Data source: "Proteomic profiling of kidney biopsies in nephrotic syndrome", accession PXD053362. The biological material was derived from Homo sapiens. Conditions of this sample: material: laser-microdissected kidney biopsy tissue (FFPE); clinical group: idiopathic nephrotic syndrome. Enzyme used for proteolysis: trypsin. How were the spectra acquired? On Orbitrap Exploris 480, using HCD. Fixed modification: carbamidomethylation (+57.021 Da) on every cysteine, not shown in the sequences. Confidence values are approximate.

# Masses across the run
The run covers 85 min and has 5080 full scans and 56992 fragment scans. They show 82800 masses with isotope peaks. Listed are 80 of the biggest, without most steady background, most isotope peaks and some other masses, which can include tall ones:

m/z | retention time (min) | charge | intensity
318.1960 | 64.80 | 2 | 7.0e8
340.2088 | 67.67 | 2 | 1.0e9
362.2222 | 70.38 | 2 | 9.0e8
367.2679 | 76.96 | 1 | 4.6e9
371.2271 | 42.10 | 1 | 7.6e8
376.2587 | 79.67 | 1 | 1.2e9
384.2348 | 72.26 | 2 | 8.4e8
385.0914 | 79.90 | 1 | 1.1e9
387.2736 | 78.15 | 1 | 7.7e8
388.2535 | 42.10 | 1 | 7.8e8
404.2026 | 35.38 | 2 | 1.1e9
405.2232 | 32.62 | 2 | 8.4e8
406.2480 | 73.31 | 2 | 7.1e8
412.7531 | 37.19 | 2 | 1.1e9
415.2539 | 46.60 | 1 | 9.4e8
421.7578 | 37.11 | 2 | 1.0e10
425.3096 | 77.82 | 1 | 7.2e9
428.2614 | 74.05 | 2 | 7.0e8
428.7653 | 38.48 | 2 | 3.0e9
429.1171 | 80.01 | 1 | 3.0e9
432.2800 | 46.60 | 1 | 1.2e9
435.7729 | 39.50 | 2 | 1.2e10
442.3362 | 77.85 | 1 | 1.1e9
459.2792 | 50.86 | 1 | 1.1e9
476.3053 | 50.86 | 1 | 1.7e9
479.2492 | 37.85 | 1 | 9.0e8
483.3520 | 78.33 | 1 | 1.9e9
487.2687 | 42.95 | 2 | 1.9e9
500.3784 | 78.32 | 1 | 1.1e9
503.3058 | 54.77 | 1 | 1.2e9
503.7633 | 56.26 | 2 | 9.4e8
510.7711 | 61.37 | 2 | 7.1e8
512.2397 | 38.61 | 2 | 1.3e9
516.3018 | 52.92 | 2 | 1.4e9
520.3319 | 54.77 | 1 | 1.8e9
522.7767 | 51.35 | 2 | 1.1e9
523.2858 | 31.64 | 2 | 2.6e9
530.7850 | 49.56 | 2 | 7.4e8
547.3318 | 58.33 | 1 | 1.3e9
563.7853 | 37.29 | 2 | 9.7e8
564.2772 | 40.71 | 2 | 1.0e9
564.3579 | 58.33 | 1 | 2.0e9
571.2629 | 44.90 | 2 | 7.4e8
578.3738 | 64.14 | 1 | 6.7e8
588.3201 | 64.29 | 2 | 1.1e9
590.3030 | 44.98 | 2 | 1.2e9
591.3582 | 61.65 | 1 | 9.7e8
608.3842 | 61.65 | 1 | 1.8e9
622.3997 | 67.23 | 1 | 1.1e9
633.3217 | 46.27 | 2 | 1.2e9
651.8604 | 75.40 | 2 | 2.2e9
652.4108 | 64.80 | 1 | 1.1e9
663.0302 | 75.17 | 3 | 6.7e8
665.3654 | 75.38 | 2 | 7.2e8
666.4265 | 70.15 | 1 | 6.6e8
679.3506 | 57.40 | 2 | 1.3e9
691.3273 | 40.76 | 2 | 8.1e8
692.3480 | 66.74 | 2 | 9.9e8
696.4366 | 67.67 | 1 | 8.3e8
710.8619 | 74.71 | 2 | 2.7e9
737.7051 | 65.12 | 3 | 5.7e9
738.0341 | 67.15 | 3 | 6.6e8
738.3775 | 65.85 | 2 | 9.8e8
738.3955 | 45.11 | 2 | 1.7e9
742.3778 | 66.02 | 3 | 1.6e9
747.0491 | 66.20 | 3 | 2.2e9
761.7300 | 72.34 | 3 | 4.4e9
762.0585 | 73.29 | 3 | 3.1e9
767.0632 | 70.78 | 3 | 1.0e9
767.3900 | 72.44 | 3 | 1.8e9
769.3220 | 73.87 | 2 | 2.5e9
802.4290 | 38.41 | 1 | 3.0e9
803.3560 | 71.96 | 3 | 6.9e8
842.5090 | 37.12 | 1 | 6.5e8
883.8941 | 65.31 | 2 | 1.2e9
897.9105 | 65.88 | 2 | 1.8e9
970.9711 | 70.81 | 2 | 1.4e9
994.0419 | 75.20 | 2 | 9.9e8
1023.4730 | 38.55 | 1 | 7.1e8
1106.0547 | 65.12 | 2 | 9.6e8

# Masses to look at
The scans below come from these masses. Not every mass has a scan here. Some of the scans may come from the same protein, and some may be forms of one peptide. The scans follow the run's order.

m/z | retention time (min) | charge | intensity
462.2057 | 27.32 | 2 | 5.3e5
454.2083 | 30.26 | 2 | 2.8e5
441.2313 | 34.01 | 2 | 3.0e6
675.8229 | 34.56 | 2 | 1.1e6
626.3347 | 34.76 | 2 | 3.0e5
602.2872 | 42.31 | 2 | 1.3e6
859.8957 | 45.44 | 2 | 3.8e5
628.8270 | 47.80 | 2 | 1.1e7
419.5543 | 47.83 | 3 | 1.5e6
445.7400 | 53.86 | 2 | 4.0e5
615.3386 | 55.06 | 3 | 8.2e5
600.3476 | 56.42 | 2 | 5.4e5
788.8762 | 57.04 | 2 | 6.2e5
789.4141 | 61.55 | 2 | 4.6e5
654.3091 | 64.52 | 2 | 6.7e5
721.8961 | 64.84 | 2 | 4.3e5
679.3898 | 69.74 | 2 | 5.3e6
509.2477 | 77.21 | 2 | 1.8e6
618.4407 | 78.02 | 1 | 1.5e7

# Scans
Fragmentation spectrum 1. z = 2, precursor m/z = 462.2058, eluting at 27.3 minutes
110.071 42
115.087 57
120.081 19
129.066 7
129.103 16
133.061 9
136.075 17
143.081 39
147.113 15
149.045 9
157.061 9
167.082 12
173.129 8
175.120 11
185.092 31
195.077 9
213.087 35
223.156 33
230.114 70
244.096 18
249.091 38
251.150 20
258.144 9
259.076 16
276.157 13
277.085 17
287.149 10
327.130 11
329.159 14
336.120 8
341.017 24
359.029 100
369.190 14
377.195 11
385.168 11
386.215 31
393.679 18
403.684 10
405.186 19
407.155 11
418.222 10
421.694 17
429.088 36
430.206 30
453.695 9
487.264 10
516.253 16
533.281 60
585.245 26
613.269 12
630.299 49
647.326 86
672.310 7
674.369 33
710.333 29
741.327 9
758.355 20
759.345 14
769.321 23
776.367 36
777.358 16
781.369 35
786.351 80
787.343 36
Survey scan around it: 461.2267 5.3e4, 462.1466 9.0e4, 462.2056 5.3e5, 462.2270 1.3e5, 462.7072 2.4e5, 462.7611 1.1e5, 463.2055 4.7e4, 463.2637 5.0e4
Interpretation: M(+15.99)ENFRPN
ID confidence: confident
Protein: Mitochondrial amidoxime reducing component 2 (MTARC2, Q969Z3)
Peak labels: [(120.081, "imm(F)"), (133.061, "y1"), (213.087, "y2-NH3"), (230.114, "y2"), (249.091, "a2"), (259.076, "b2-H2O"), (277.085, "b2"), (327.130, "b3-CH4SO"), (369.190, "y3-NH3"), (386.215, "y3"), (418.222, "int. NFR"), (430.206, "precursor-CH4SO^2"), (453.695, "precursor-NH3^2"), (516.253, "y4-NH3"), (533.281, "y4"), (630.299, "y5-NH3"), (647.326, "y5"), (758.355, "y6-H2O"), (759.345, "y6-NH3"), (776.367, "y6")]

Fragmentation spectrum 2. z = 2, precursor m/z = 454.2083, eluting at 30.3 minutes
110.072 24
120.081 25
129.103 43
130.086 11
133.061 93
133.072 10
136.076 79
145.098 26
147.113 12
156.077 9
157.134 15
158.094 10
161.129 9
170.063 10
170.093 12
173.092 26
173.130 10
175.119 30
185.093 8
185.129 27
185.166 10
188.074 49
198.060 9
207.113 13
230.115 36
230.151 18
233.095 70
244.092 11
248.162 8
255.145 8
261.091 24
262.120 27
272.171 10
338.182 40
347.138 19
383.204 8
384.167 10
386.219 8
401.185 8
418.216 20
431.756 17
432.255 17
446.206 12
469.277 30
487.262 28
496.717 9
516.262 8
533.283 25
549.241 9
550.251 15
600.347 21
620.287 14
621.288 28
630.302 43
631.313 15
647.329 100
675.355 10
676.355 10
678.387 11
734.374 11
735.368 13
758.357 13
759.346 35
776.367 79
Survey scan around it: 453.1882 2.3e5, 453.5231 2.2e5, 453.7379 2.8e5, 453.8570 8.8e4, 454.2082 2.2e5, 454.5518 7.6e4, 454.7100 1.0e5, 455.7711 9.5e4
Relative to scan 1, the neutral mass is about 16.00 Da lighter. The peaks in common include scan 1's y1, y2, y3, y4, y5 and y6. Shifted by that mass: scan 1's b2 to 261.091.
Interpretation: MENFRPN
ID confidence: confident
Protein: Mitochondrial amidoxime reducing component 2 (MTARC2, Q969Z3)
Peak labels: [(120.081, "imm(F)"), (133.061, "y1"), (230.115, "y2"), (233.095, "a2"), (261.091, "b2"), (347.138, "a3"), (386.219, "y3"), (516.262, "y4-NH3"), (533.283, "y4"), (630.302, "y5-NH3"), (647.329, "y5"), (758.357, "y6-H2O"), (759.346, "y6-NH3"), (776.367, "y6")]

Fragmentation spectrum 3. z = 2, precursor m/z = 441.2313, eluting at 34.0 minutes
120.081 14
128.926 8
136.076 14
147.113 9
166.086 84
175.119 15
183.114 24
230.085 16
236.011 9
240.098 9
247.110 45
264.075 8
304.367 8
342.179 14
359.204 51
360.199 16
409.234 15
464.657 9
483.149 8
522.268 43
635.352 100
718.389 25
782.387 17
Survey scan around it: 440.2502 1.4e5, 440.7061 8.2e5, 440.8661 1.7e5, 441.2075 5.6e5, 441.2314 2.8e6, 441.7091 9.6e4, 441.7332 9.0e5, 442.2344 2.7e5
Interpretation: VM(+15.99)LYPSR
ID confidence: confident
Protein: Large ribosomal subunit protein eL33 (RPL35A, P18077)
Peak labels: [(136.076, "imm(Y)"), (175.119, "y1"), (183.114, "b2-CH4SO"), (247.110, "b2"), (359.204, "y3"), (360.199, "b3"), (409.234, "precursor-CH4SO^2"), (522.268, "y4"), (635.352, "y5"), (718.389, "y6-CH4SO"), (782.387, "y6")]

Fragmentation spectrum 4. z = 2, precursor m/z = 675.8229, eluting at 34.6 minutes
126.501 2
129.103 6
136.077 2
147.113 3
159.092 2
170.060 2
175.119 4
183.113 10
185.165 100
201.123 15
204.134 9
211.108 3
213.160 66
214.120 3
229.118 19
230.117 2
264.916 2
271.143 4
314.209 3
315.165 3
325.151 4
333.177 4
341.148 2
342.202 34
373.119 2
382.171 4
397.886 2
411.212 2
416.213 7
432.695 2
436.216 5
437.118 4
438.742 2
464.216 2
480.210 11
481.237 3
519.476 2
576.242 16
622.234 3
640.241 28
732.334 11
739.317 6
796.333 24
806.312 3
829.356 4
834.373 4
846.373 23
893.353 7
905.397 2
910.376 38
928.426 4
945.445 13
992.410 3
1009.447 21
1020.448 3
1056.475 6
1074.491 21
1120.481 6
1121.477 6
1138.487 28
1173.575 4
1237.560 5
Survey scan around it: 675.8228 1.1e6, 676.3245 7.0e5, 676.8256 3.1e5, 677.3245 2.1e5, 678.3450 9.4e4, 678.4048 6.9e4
Interpretation: IVEVNGVCM(+15.99)EGK
ID confidence: confident
Protein: Na(+)/H(+) exchange regulatory cofactor NHE-RF1 (NHERF1, O14745)
Peak labels: [(129.103, "y1-H2O"), (147.113, "y1"), (185.165, "a2"), (201.123, "int. VE-CO"), (204.134, "y2"), (211.108, "int. VE-H2O"), (213.160, "b2"), (214.120, "int. VN"), (229.118, "int. VE"), (271.143, "int. VNG"), (314.209, "a3"), (315.165, "y3-H2O"), (333.177, "y3"), (342.202, "b3"), (416.213, "y4-CH4SO"), (437.118, "int. CM(+15.99)E"), (480.210, "y4"), (576.242, "y5-CH4SO"), (622.234, "y5-H2O"), (640.241, "y5"), (732.334, "y7-CH4SO"), (739.317, "y6"), (796.333, "y7"), (846.373, "y8-CH4SO"), (893.353, "y8-NH3"), (910.376, "y8"), (945.445, "y9-CH4SO"), (992.410, "y9-NH3"), (1009.447, "y9"), (1074.491, "y10-CH4SO"), (1120.481, "y10-H2O"), (1121.477, "y10-H2O 13C"), (1138.487, "y10"), (1237.560, "y11")]

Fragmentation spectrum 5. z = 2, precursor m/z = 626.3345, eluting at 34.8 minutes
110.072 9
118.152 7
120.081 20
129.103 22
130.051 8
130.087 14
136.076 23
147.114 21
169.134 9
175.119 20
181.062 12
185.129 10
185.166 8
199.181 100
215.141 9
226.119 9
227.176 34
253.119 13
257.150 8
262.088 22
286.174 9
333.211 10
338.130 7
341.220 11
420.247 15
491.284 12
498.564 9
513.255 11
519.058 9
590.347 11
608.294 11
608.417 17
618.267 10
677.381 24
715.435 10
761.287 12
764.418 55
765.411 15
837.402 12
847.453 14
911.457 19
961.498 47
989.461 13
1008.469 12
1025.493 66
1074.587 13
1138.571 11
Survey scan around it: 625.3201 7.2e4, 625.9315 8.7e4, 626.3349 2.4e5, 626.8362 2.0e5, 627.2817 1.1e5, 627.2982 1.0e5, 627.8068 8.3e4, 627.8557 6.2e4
Interpretation: IINM(+15.99)SSVASSVK
ID confidence: confident
Protein: Dehydrogenase/reductase SDR family member 6 (BDH2, Q9BUT1)
Peak labels: [(129.103, "y1-H2O"), (130.087, "y1-NH3"), (147.114, "y1"), (199.181, "a2"), (227.176, "b2"), (262.088, "int. NM(+15.99)"), (333.211, "y3"), (341.220, "b3"), (420.247, "y4"), (491.284, "y5"), (513.255, "y10^2"), (590.347, "y6"), (677.381, "y7"), (764.418, "y8"), (847.453, "y9-CH4SO"), (911.457, "y9"), (961.498, "y10-CH4SO"), (989.461, "b10-NH3"), (1008.469, "y10-NH3"), (1025.493, "y10"), (1074.587, "y11-CH4SO"), (1138.571, "y11")]

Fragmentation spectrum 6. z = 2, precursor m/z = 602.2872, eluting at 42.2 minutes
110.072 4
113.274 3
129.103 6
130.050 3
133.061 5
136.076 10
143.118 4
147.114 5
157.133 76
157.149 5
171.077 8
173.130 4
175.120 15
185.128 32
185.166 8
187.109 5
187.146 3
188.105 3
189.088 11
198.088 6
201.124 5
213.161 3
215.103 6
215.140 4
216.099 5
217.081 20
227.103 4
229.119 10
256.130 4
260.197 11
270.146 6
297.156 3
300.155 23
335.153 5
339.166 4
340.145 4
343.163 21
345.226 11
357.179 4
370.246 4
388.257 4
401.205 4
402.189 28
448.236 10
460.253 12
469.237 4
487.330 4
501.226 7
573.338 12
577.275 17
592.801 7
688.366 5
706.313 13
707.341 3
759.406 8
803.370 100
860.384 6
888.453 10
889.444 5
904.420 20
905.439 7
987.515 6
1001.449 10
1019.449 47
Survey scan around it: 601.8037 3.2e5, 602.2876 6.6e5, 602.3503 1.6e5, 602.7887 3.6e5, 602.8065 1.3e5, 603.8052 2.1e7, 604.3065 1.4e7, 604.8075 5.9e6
Interpretation: ALDTPEELCR
ID confidence: confident
Protein: Maltase-glucoamylase (MGAM, O43451)
Peak labels: [(157.133, "a2"), (175.120, "y1"), (185.128, "b2"), (189.088, "int. DT-CO"), (201.124, "int. LD-CO"), (217.081, "int. DT"), (227.103, "int. PE"), (229.119, "int. LD"), (300.155, "b3"), (335.153, "y2"), (401.205, "b4"), (402.189, "y6^2"), (448.236, "y3"), (501.226, "y8-H2O^2"), (577.275, "y4"), (706.313, "y5"), (803.370, "y6"), (904.420, "y7"), (1001.449, "y8-H2O"), (1019.449, "y8")]

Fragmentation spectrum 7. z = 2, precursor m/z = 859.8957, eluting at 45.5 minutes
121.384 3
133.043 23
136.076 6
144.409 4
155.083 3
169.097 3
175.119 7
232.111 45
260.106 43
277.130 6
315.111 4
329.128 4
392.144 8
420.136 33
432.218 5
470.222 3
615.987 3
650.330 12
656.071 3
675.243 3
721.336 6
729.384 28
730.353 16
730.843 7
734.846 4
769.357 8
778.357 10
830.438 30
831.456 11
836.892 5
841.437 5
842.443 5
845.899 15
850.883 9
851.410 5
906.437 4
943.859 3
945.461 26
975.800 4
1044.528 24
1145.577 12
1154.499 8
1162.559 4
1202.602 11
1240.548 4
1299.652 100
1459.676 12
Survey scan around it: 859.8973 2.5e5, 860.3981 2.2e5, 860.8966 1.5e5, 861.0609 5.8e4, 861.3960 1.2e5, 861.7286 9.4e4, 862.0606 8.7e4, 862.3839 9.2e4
Interpretation: CVCPGTVDTPSLQER
ID confidence: confident
Protein: Dehydrogenase/reductase SDR family member 6 (BDH2, Q9BUT1)
Peak labels: [(133.043, "a1"), (155.083, "int. PG"), (175.119, "y1"), (232.111, "a2"), (260.106, "b2"), (315.111, "int. CPG"), (392.144, "a3"), (420.136, "b3"), (432.218, "y3"), (470.222, "int. PGTVD"), (650.330, "y12^2"), (721.336, "y13-H2O^2"), (729.384, "y6"), (730.353, "y13^2"), (830.438, "y7"), (850.883, "precursor-H2O^2"), (945.461, "y8"), (1044.528, "y9"), (1145.577, "y10"), (1202.602, "y11"), (1299.652, "y12"), (1459.676, "y13")]

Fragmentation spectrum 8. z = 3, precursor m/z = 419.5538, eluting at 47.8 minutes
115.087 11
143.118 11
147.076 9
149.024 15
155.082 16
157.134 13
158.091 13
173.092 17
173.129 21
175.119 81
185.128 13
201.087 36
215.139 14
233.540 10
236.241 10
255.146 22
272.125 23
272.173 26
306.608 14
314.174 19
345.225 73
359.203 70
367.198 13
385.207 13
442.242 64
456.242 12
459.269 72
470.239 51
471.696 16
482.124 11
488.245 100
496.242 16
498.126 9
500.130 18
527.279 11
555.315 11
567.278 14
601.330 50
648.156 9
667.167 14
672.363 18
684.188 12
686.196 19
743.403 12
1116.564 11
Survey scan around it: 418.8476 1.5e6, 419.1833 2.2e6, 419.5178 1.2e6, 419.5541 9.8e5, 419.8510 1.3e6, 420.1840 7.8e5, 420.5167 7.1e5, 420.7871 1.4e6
Interpretation: EALAEAALESPR
ID confidence: confident
Protein: Na(+)/H(+) exchange regulatory cofactor NHE-RF1 (NHERF1, O14745)
Peak labels: [(157.134, "int. AL-CO"), (158.091, "y1-NH3"), (173.092, "a2"), (175.119, "y1"), (185.128, "int. AL"), (201.087, "b2"), (255.146, "y2-NH3"), (272.125, "int. AEA"), (272.173, "y2"), (314.174, "b3"), (359.203, "y3"), (367.198, "b4-H2O"), (385.207, "b4"), (470.239, "y4-H2O"), (488.245, "y4"), (496.242, "b5-H2O"), (567.278, "b6-H2O"), (601.330, "y5"), (672.363, "y6"), (743.403, "y7")]

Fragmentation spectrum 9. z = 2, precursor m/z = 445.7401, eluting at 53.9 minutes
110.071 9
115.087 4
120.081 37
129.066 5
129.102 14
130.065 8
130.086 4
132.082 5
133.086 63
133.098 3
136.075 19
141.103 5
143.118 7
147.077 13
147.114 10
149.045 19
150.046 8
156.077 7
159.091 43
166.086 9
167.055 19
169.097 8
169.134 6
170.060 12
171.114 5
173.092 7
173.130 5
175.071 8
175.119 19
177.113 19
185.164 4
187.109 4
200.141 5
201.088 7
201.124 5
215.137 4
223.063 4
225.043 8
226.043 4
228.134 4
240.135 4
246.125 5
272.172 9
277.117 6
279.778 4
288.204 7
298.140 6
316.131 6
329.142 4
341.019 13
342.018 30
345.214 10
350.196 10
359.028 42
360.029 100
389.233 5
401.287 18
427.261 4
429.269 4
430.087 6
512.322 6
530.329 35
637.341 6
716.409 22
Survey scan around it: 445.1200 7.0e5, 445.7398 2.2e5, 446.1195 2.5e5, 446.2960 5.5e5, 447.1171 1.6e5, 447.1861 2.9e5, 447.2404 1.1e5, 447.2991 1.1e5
Interpretation: SSWEILR
ID confidence: confident
Protein: 1,4-alpha-glucan-branching enzyme (GBE1, Q04446) (or a close relative)
Peak labels: [(147.077, "a2"), (159.091, "imm(W)"), (175.071, "b2"), (175.119, "y1"), (288.204, "y2"), (350.196, "y5-NH3^2"), (401.287, "y3"), (512.322, "y4-H2O"), (530.329, "y4"), (716.409, "y5")]

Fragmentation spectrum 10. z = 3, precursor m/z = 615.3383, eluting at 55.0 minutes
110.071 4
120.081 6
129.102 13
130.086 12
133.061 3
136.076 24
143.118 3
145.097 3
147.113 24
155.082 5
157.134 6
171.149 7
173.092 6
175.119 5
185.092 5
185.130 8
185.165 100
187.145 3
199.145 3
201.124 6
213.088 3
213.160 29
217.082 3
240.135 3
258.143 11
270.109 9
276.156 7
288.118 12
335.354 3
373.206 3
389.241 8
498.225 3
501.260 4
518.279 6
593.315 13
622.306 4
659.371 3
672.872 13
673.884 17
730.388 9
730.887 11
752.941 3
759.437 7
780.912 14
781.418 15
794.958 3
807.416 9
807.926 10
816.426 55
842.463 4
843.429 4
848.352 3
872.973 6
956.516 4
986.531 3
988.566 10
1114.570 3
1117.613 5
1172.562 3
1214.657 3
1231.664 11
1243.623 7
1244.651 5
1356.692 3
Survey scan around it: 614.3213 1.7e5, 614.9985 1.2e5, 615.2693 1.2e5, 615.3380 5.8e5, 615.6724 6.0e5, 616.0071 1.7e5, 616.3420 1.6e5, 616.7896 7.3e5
Interpretation: VIATDINESK(+14.02)LQELEK
ID confidence: probable
Protein: Dehydrogenase/reductase SDR family member 6 (BDH2, Q9BUT1)
Peak labels: [(129.102, "y1-H2O"), (130.086, "y1-NH3"), (145.097, "int. AT-CO"), (147.113, "y1"), (155.082, "int. AT-H2O"), (157.134, "int. IA-CO"), (173.092, "int. AT"), (185.130, "int. IA"), (185.165, "a2"), (213.160, "b2"), (217.082, "int. TD"), (258.143, "y2-H2O"), (270.109, "int. ATD-H2O"), (276.156, "y2"), (288.118, "int. ATD"), (389.241, "y3"), (501.260, "y4-NH3"), (518.279, "y4"), (672.872, "y11^2"), (730.388, "y12^2"), (730.887, "y12^2 13C"), (759.437, "y6"), (780.912, "y13^2"), (781.418, "y13^2 13C"), (807.416, "y14-H2O^2"), (807.926, "y14-NH3^2"), (816.426, "y14^2"), (872.973, "y15^2"), (988.566, "y8"), (1117.613, "y9"), (1231.664, "y10")]

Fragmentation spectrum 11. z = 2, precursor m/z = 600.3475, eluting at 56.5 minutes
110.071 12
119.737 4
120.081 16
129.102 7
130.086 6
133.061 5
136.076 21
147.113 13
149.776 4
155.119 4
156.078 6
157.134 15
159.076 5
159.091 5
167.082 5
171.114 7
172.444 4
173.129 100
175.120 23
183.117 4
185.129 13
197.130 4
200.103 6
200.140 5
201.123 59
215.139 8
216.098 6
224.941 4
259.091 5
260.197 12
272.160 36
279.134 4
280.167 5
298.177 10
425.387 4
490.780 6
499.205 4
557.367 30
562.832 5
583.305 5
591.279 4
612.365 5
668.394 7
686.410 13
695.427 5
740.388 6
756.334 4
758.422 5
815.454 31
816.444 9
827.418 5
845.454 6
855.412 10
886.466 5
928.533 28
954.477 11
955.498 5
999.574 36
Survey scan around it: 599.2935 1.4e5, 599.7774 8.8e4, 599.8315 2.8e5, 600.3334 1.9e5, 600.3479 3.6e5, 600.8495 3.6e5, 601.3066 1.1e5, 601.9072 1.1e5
Interpretation: SLALEEPTVIK
ID confidence: confident
Protein: Sorting nexin-5 (SNX5, Q9Y5X3)
Peak labels: [(129.102, "y1-H2O"), (130.086, "y1-NH3"), (147.113, "y1"), (157.134, "int. LA-CO"), (173.129, "a2"), (185.129, "int. LA"), (201.123, "b2"), (259.091, "int. EE"), (260.197, "y2"), (272.160, "b3"), (280.167, "int. PTV-H2O"), (298.177, "int. PTV"), (557.367, "y5"), (668.394, "y6-H2O"), (686.410, "y6"), (740.388, "b7"), (815.454, "y7"), (928.533, "y8"), (999.574, "y9")]

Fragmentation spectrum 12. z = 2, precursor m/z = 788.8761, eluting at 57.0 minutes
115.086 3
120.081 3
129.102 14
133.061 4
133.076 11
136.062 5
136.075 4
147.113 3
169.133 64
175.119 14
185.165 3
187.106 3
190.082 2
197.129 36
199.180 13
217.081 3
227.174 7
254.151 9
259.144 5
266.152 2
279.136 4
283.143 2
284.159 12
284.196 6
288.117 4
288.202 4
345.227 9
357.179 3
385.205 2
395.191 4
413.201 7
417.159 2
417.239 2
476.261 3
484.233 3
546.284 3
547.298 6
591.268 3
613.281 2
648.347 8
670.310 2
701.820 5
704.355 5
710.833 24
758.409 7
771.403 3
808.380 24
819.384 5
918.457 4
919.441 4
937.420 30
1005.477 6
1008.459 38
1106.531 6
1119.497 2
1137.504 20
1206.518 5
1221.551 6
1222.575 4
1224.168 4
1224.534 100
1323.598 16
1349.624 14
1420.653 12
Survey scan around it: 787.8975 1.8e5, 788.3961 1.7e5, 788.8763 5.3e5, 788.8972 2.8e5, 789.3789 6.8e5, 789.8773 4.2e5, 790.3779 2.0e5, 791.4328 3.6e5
Interpretation: GVPVSEAECTAMGLR
ID confidence: confident
Protein: Mitochondrial amidoxime reducing component 2 (MTARC2, Q969Z3) (or a close relative)
Peak labels: [(129.102, "a2"), (169.133, "int. VP-CO"), (175.119, "y1"), (187.106, "int. VS"), (197.129, "int. VP"), (217.081, "int. SE"), (254.151, "b3"), (266.152, "int. PVS-H2O"), (284.159, "int. PVS"), (288.117, "int. SEA"), (288.202, "y2"), (345.227, "y3"), (413.201, "int. PVSE"), (417.159, "int. SEAE"), (476.261, "y4"), (547.298, "y5"), (613.281, "int. PVSEAE"), (648.347, "y6"), (701.820, "y13-H2O^2"), (710.833, "y13^2"), (808.380, "y7"), (937.420, "y8"), (1008.459, "y9"), (1119.497, "y10-H2O"), (1137.504, "y10"), (1206.518, "y11-H2O"), (1224.534, "y11"), (1323.598, "y12"), (1420.653, "y13")]
Probably mixed in: ILGADTSVDLEETGR, 2+, precursor 788.40. Ions: b2 227.174, b3 284.196, y5 591.268, y6 704.355, y7 819.384, y8 918.457, y9 1005.477, y10 1106.531, y11 1221.551, y13 1349.624

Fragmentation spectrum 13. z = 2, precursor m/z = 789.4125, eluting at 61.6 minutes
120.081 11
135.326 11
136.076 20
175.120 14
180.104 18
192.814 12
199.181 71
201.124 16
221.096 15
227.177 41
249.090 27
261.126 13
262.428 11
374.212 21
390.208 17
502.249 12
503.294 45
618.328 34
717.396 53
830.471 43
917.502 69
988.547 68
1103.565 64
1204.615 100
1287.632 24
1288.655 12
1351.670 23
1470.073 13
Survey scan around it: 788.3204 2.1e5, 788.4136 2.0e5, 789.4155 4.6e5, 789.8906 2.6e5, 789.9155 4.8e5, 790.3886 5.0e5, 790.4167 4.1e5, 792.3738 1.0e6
Interpretation: LIM(+15.99)TDASLVDLNTR
ID confidence: confident
Protein: Mitochondrial amidoxime reducing component 2 (MTARC2, Q969Z3)
Peak labels: [(175.120, "y1"), (199.181, "a2"), (201.124, "int. SL"), (221.096, "int. M(+15.99)T-CO"), (227.177, "b2"), (249.090, "int. M(+15.99)T"), (261.126, "int. IM(+15.99)"), (374.212, "b3"), (390.208, "y3"), (503.294, "y4"), (618.328, "y5"), (717.396, "y6"), (830.471, "y7"), (917.502, "y8"), (988.547, "y9"), (1103.565, "y10"), (1204.615, "y11"), (1351.670, "y12")]

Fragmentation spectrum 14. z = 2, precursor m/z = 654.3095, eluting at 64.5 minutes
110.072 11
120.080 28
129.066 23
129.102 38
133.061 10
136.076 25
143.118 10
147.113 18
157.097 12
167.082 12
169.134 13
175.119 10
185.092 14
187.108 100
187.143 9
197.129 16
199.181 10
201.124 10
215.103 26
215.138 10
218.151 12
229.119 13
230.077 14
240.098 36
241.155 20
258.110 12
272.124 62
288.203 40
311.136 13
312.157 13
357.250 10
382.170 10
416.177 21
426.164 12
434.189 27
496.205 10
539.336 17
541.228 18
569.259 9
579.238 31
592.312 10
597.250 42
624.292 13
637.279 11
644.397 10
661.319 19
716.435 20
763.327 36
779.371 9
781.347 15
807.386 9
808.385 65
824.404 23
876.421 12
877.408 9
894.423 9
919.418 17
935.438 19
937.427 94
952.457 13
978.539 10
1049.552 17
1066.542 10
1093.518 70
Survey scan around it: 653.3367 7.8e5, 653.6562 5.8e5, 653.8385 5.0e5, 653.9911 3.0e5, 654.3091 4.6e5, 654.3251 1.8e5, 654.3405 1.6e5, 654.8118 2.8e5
Interpretation: DVGVEFEEDLR
ID confidence: confident
Protein: Retinol-binding protein 5 (RBP5, P82980)
Peak labels: [(120.080, "imm(F)"), (175.119, "y1"), (187.108, "a2"), (215.103, "b2"), (272.124, "b3"), (288.203, "y2"), (661.319, "y5"), (808.385, "y6"), (919.418, "y7-H2O"), (937.427, "y7"), (1093.518, "y9")]

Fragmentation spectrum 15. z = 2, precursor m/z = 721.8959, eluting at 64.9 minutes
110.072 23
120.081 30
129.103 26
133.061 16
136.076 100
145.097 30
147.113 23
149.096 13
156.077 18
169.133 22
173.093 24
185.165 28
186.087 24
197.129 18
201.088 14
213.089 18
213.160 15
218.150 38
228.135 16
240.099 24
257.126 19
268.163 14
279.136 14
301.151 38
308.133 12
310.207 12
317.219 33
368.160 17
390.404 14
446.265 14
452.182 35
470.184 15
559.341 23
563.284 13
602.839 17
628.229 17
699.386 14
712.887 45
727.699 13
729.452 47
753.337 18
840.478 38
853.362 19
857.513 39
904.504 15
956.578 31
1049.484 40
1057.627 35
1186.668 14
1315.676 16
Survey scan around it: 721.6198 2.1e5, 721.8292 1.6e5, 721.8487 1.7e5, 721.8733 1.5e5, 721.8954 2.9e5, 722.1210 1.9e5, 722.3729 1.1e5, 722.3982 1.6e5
Interpretation: QGAETVQGLLEVAK
ID confidence: confident
Protein: Nucleoside diphosphate phosphatase ENTPD5 (ENTPD5, O75356)
Peak labels: [(129.103, "y1-H2O"), (147.113, "y1"), (186.087, "b2"), (218.150, "y2"), (240.099, "b3-NH3"), (257.126, "b3"), (317.219, "y3"), (368.160, "b4-H2O"), (446.265, "y4"), (470.184, "b5-NH3"), (559.341, "y5"), (712.887, "precursor-H2O^2"), (729.452, "y7"), (840.478, "y8-NH3"), (857.513, "y8"), (956.578, "y9"), (1057.627, "y10"), (1186.668, "y11")]

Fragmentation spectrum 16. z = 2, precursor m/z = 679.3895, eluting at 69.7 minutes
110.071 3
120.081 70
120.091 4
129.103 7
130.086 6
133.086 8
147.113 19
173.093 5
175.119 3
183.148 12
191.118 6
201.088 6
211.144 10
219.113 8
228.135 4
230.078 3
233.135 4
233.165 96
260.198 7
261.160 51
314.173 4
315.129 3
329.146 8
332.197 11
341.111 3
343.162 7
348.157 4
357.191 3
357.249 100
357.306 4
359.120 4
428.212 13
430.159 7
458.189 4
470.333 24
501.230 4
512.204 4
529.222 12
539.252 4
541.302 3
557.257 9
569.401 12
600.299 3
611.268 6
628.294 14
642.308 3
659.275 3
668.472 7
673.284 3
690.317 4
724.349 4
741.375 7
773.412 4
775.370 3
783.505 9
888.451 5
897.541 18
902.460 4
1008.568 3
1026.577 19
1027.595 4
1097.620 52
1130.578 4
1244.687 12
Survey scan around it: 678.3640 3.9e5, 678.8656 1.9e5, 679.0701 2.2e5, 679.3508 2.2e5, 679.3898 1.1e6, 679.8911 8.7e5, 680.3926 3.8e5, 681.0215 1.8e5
Interpretation: IFAENDVVIPLK
ID confidence: confident
Protein: Carboxymethylenebutenolidase homolog (CMBL, Q96DG6)
Peak labels: [(120.081, "imm(F)"), (129.103, "y1-H2O"), (130.086, "y1-NH3"), (147.113, "y1"), (173.093, "int. AE-CO"), (183.148, "int. IP-CO"), (191.118, "int. FA-CO"), (201.088, "int. AE"), (211.144, "int. IP"), (219.113, "int. FA"), (230.078, "int. ND"), (233.165, "a2"), (260.198, "y2"), (261.160, "b2"), (314.173, "int. DVV"), (315.129, "int. AEN"), (329.146, "int. NDV"), (332.197, "b3"), (341.111, "int. END-H2O"), (348.157, "int. FAE"), (357.249, "y3"), (359.120, "int. END"), (428.212, "int. NDVV"), (430.159, "int. AEND"), (458.189, "int. ENDV"), (470.333, "y4"), (569.401, "y5"), (668.472, "y6"), (673.284, "b6-NH3"), (690.317, "b6"), (783.505, "y7"), (888.451, "b8"), (897.541, "y8"), (1008.568, "y9-H2O"), (1026.577, "y9"), (1097.620, "y10"), (1244.687, "y11")]

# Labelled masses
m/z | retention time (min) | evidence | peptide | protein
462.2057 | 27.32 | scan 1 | M(+15.99)ENFRPN | MTARC2
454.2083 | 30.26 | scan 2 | MENFRPN | MTARC2
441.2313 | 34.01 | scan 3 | VM(+15.99)LYPSR | RPL35A
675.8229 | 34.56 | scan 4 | IVEVNGVCM(+15.99)EGK | NHERF1
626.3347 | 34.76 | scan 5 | IINM(+15.99)SSVASSVK | BDH2
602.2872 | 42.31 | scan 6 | ALDTPEELCR | MGAM
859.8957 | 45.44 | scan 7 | CVCPGTVDTPSLQER | BDH2
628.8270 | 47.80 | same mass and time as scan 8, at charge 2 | EALAEAALESPR | NHERF1
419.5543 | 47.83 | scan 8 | EALAEAALESPR | NHERF1
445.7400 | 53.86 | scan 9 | SSWEILR | GBE1 (or a close relative)
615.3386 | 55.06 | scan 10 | VIATDINESK(+14.02)LQELEK | BDH2
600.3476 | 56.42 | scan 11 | SLALEEPTVIK | SNX5
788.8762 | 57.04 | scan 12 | GVPVSEAECTAMGLR | MTARC2 (or a close relative)
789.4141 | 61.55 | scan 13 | LIM(+15.99)TDASLVDLNTR | MTARC2
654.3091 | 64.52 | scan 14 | DVGVEFEEDLR | RBP5
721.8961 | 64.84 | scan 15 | QGAETVQGLLEVAK | ENTPD5
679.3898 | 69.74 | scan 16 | IFAENDVVIPLK | CMBL
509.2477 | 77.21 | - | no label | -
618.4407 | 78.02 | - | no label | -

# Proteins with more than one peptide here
- Scans 1, 2, 12 and 13: 3 peptides of Mitochondrial amidoxime reducing component 2 (MTARC2, Q969Z3). These scans cover residues 70-84, 213-226 and 233-239 of its 335 residues. 1 of the peptides could also come from a close relative.
- Scans 4 and 8: 2 peptides of Na(+)/H(+) exchange regulatory cofactor NHE-RF1 (NHERF1, O14745). These scans cover residues 199-210 and 271-282 of its 358 residues.
- Scans 5, 7 and 10: 3 peptides of Dehydrogenase/reductase SDR family member 6 (BDH2, Q9BUT1). These scans cover residues 33-48, 128-139 and 174-188 of its 245 residues.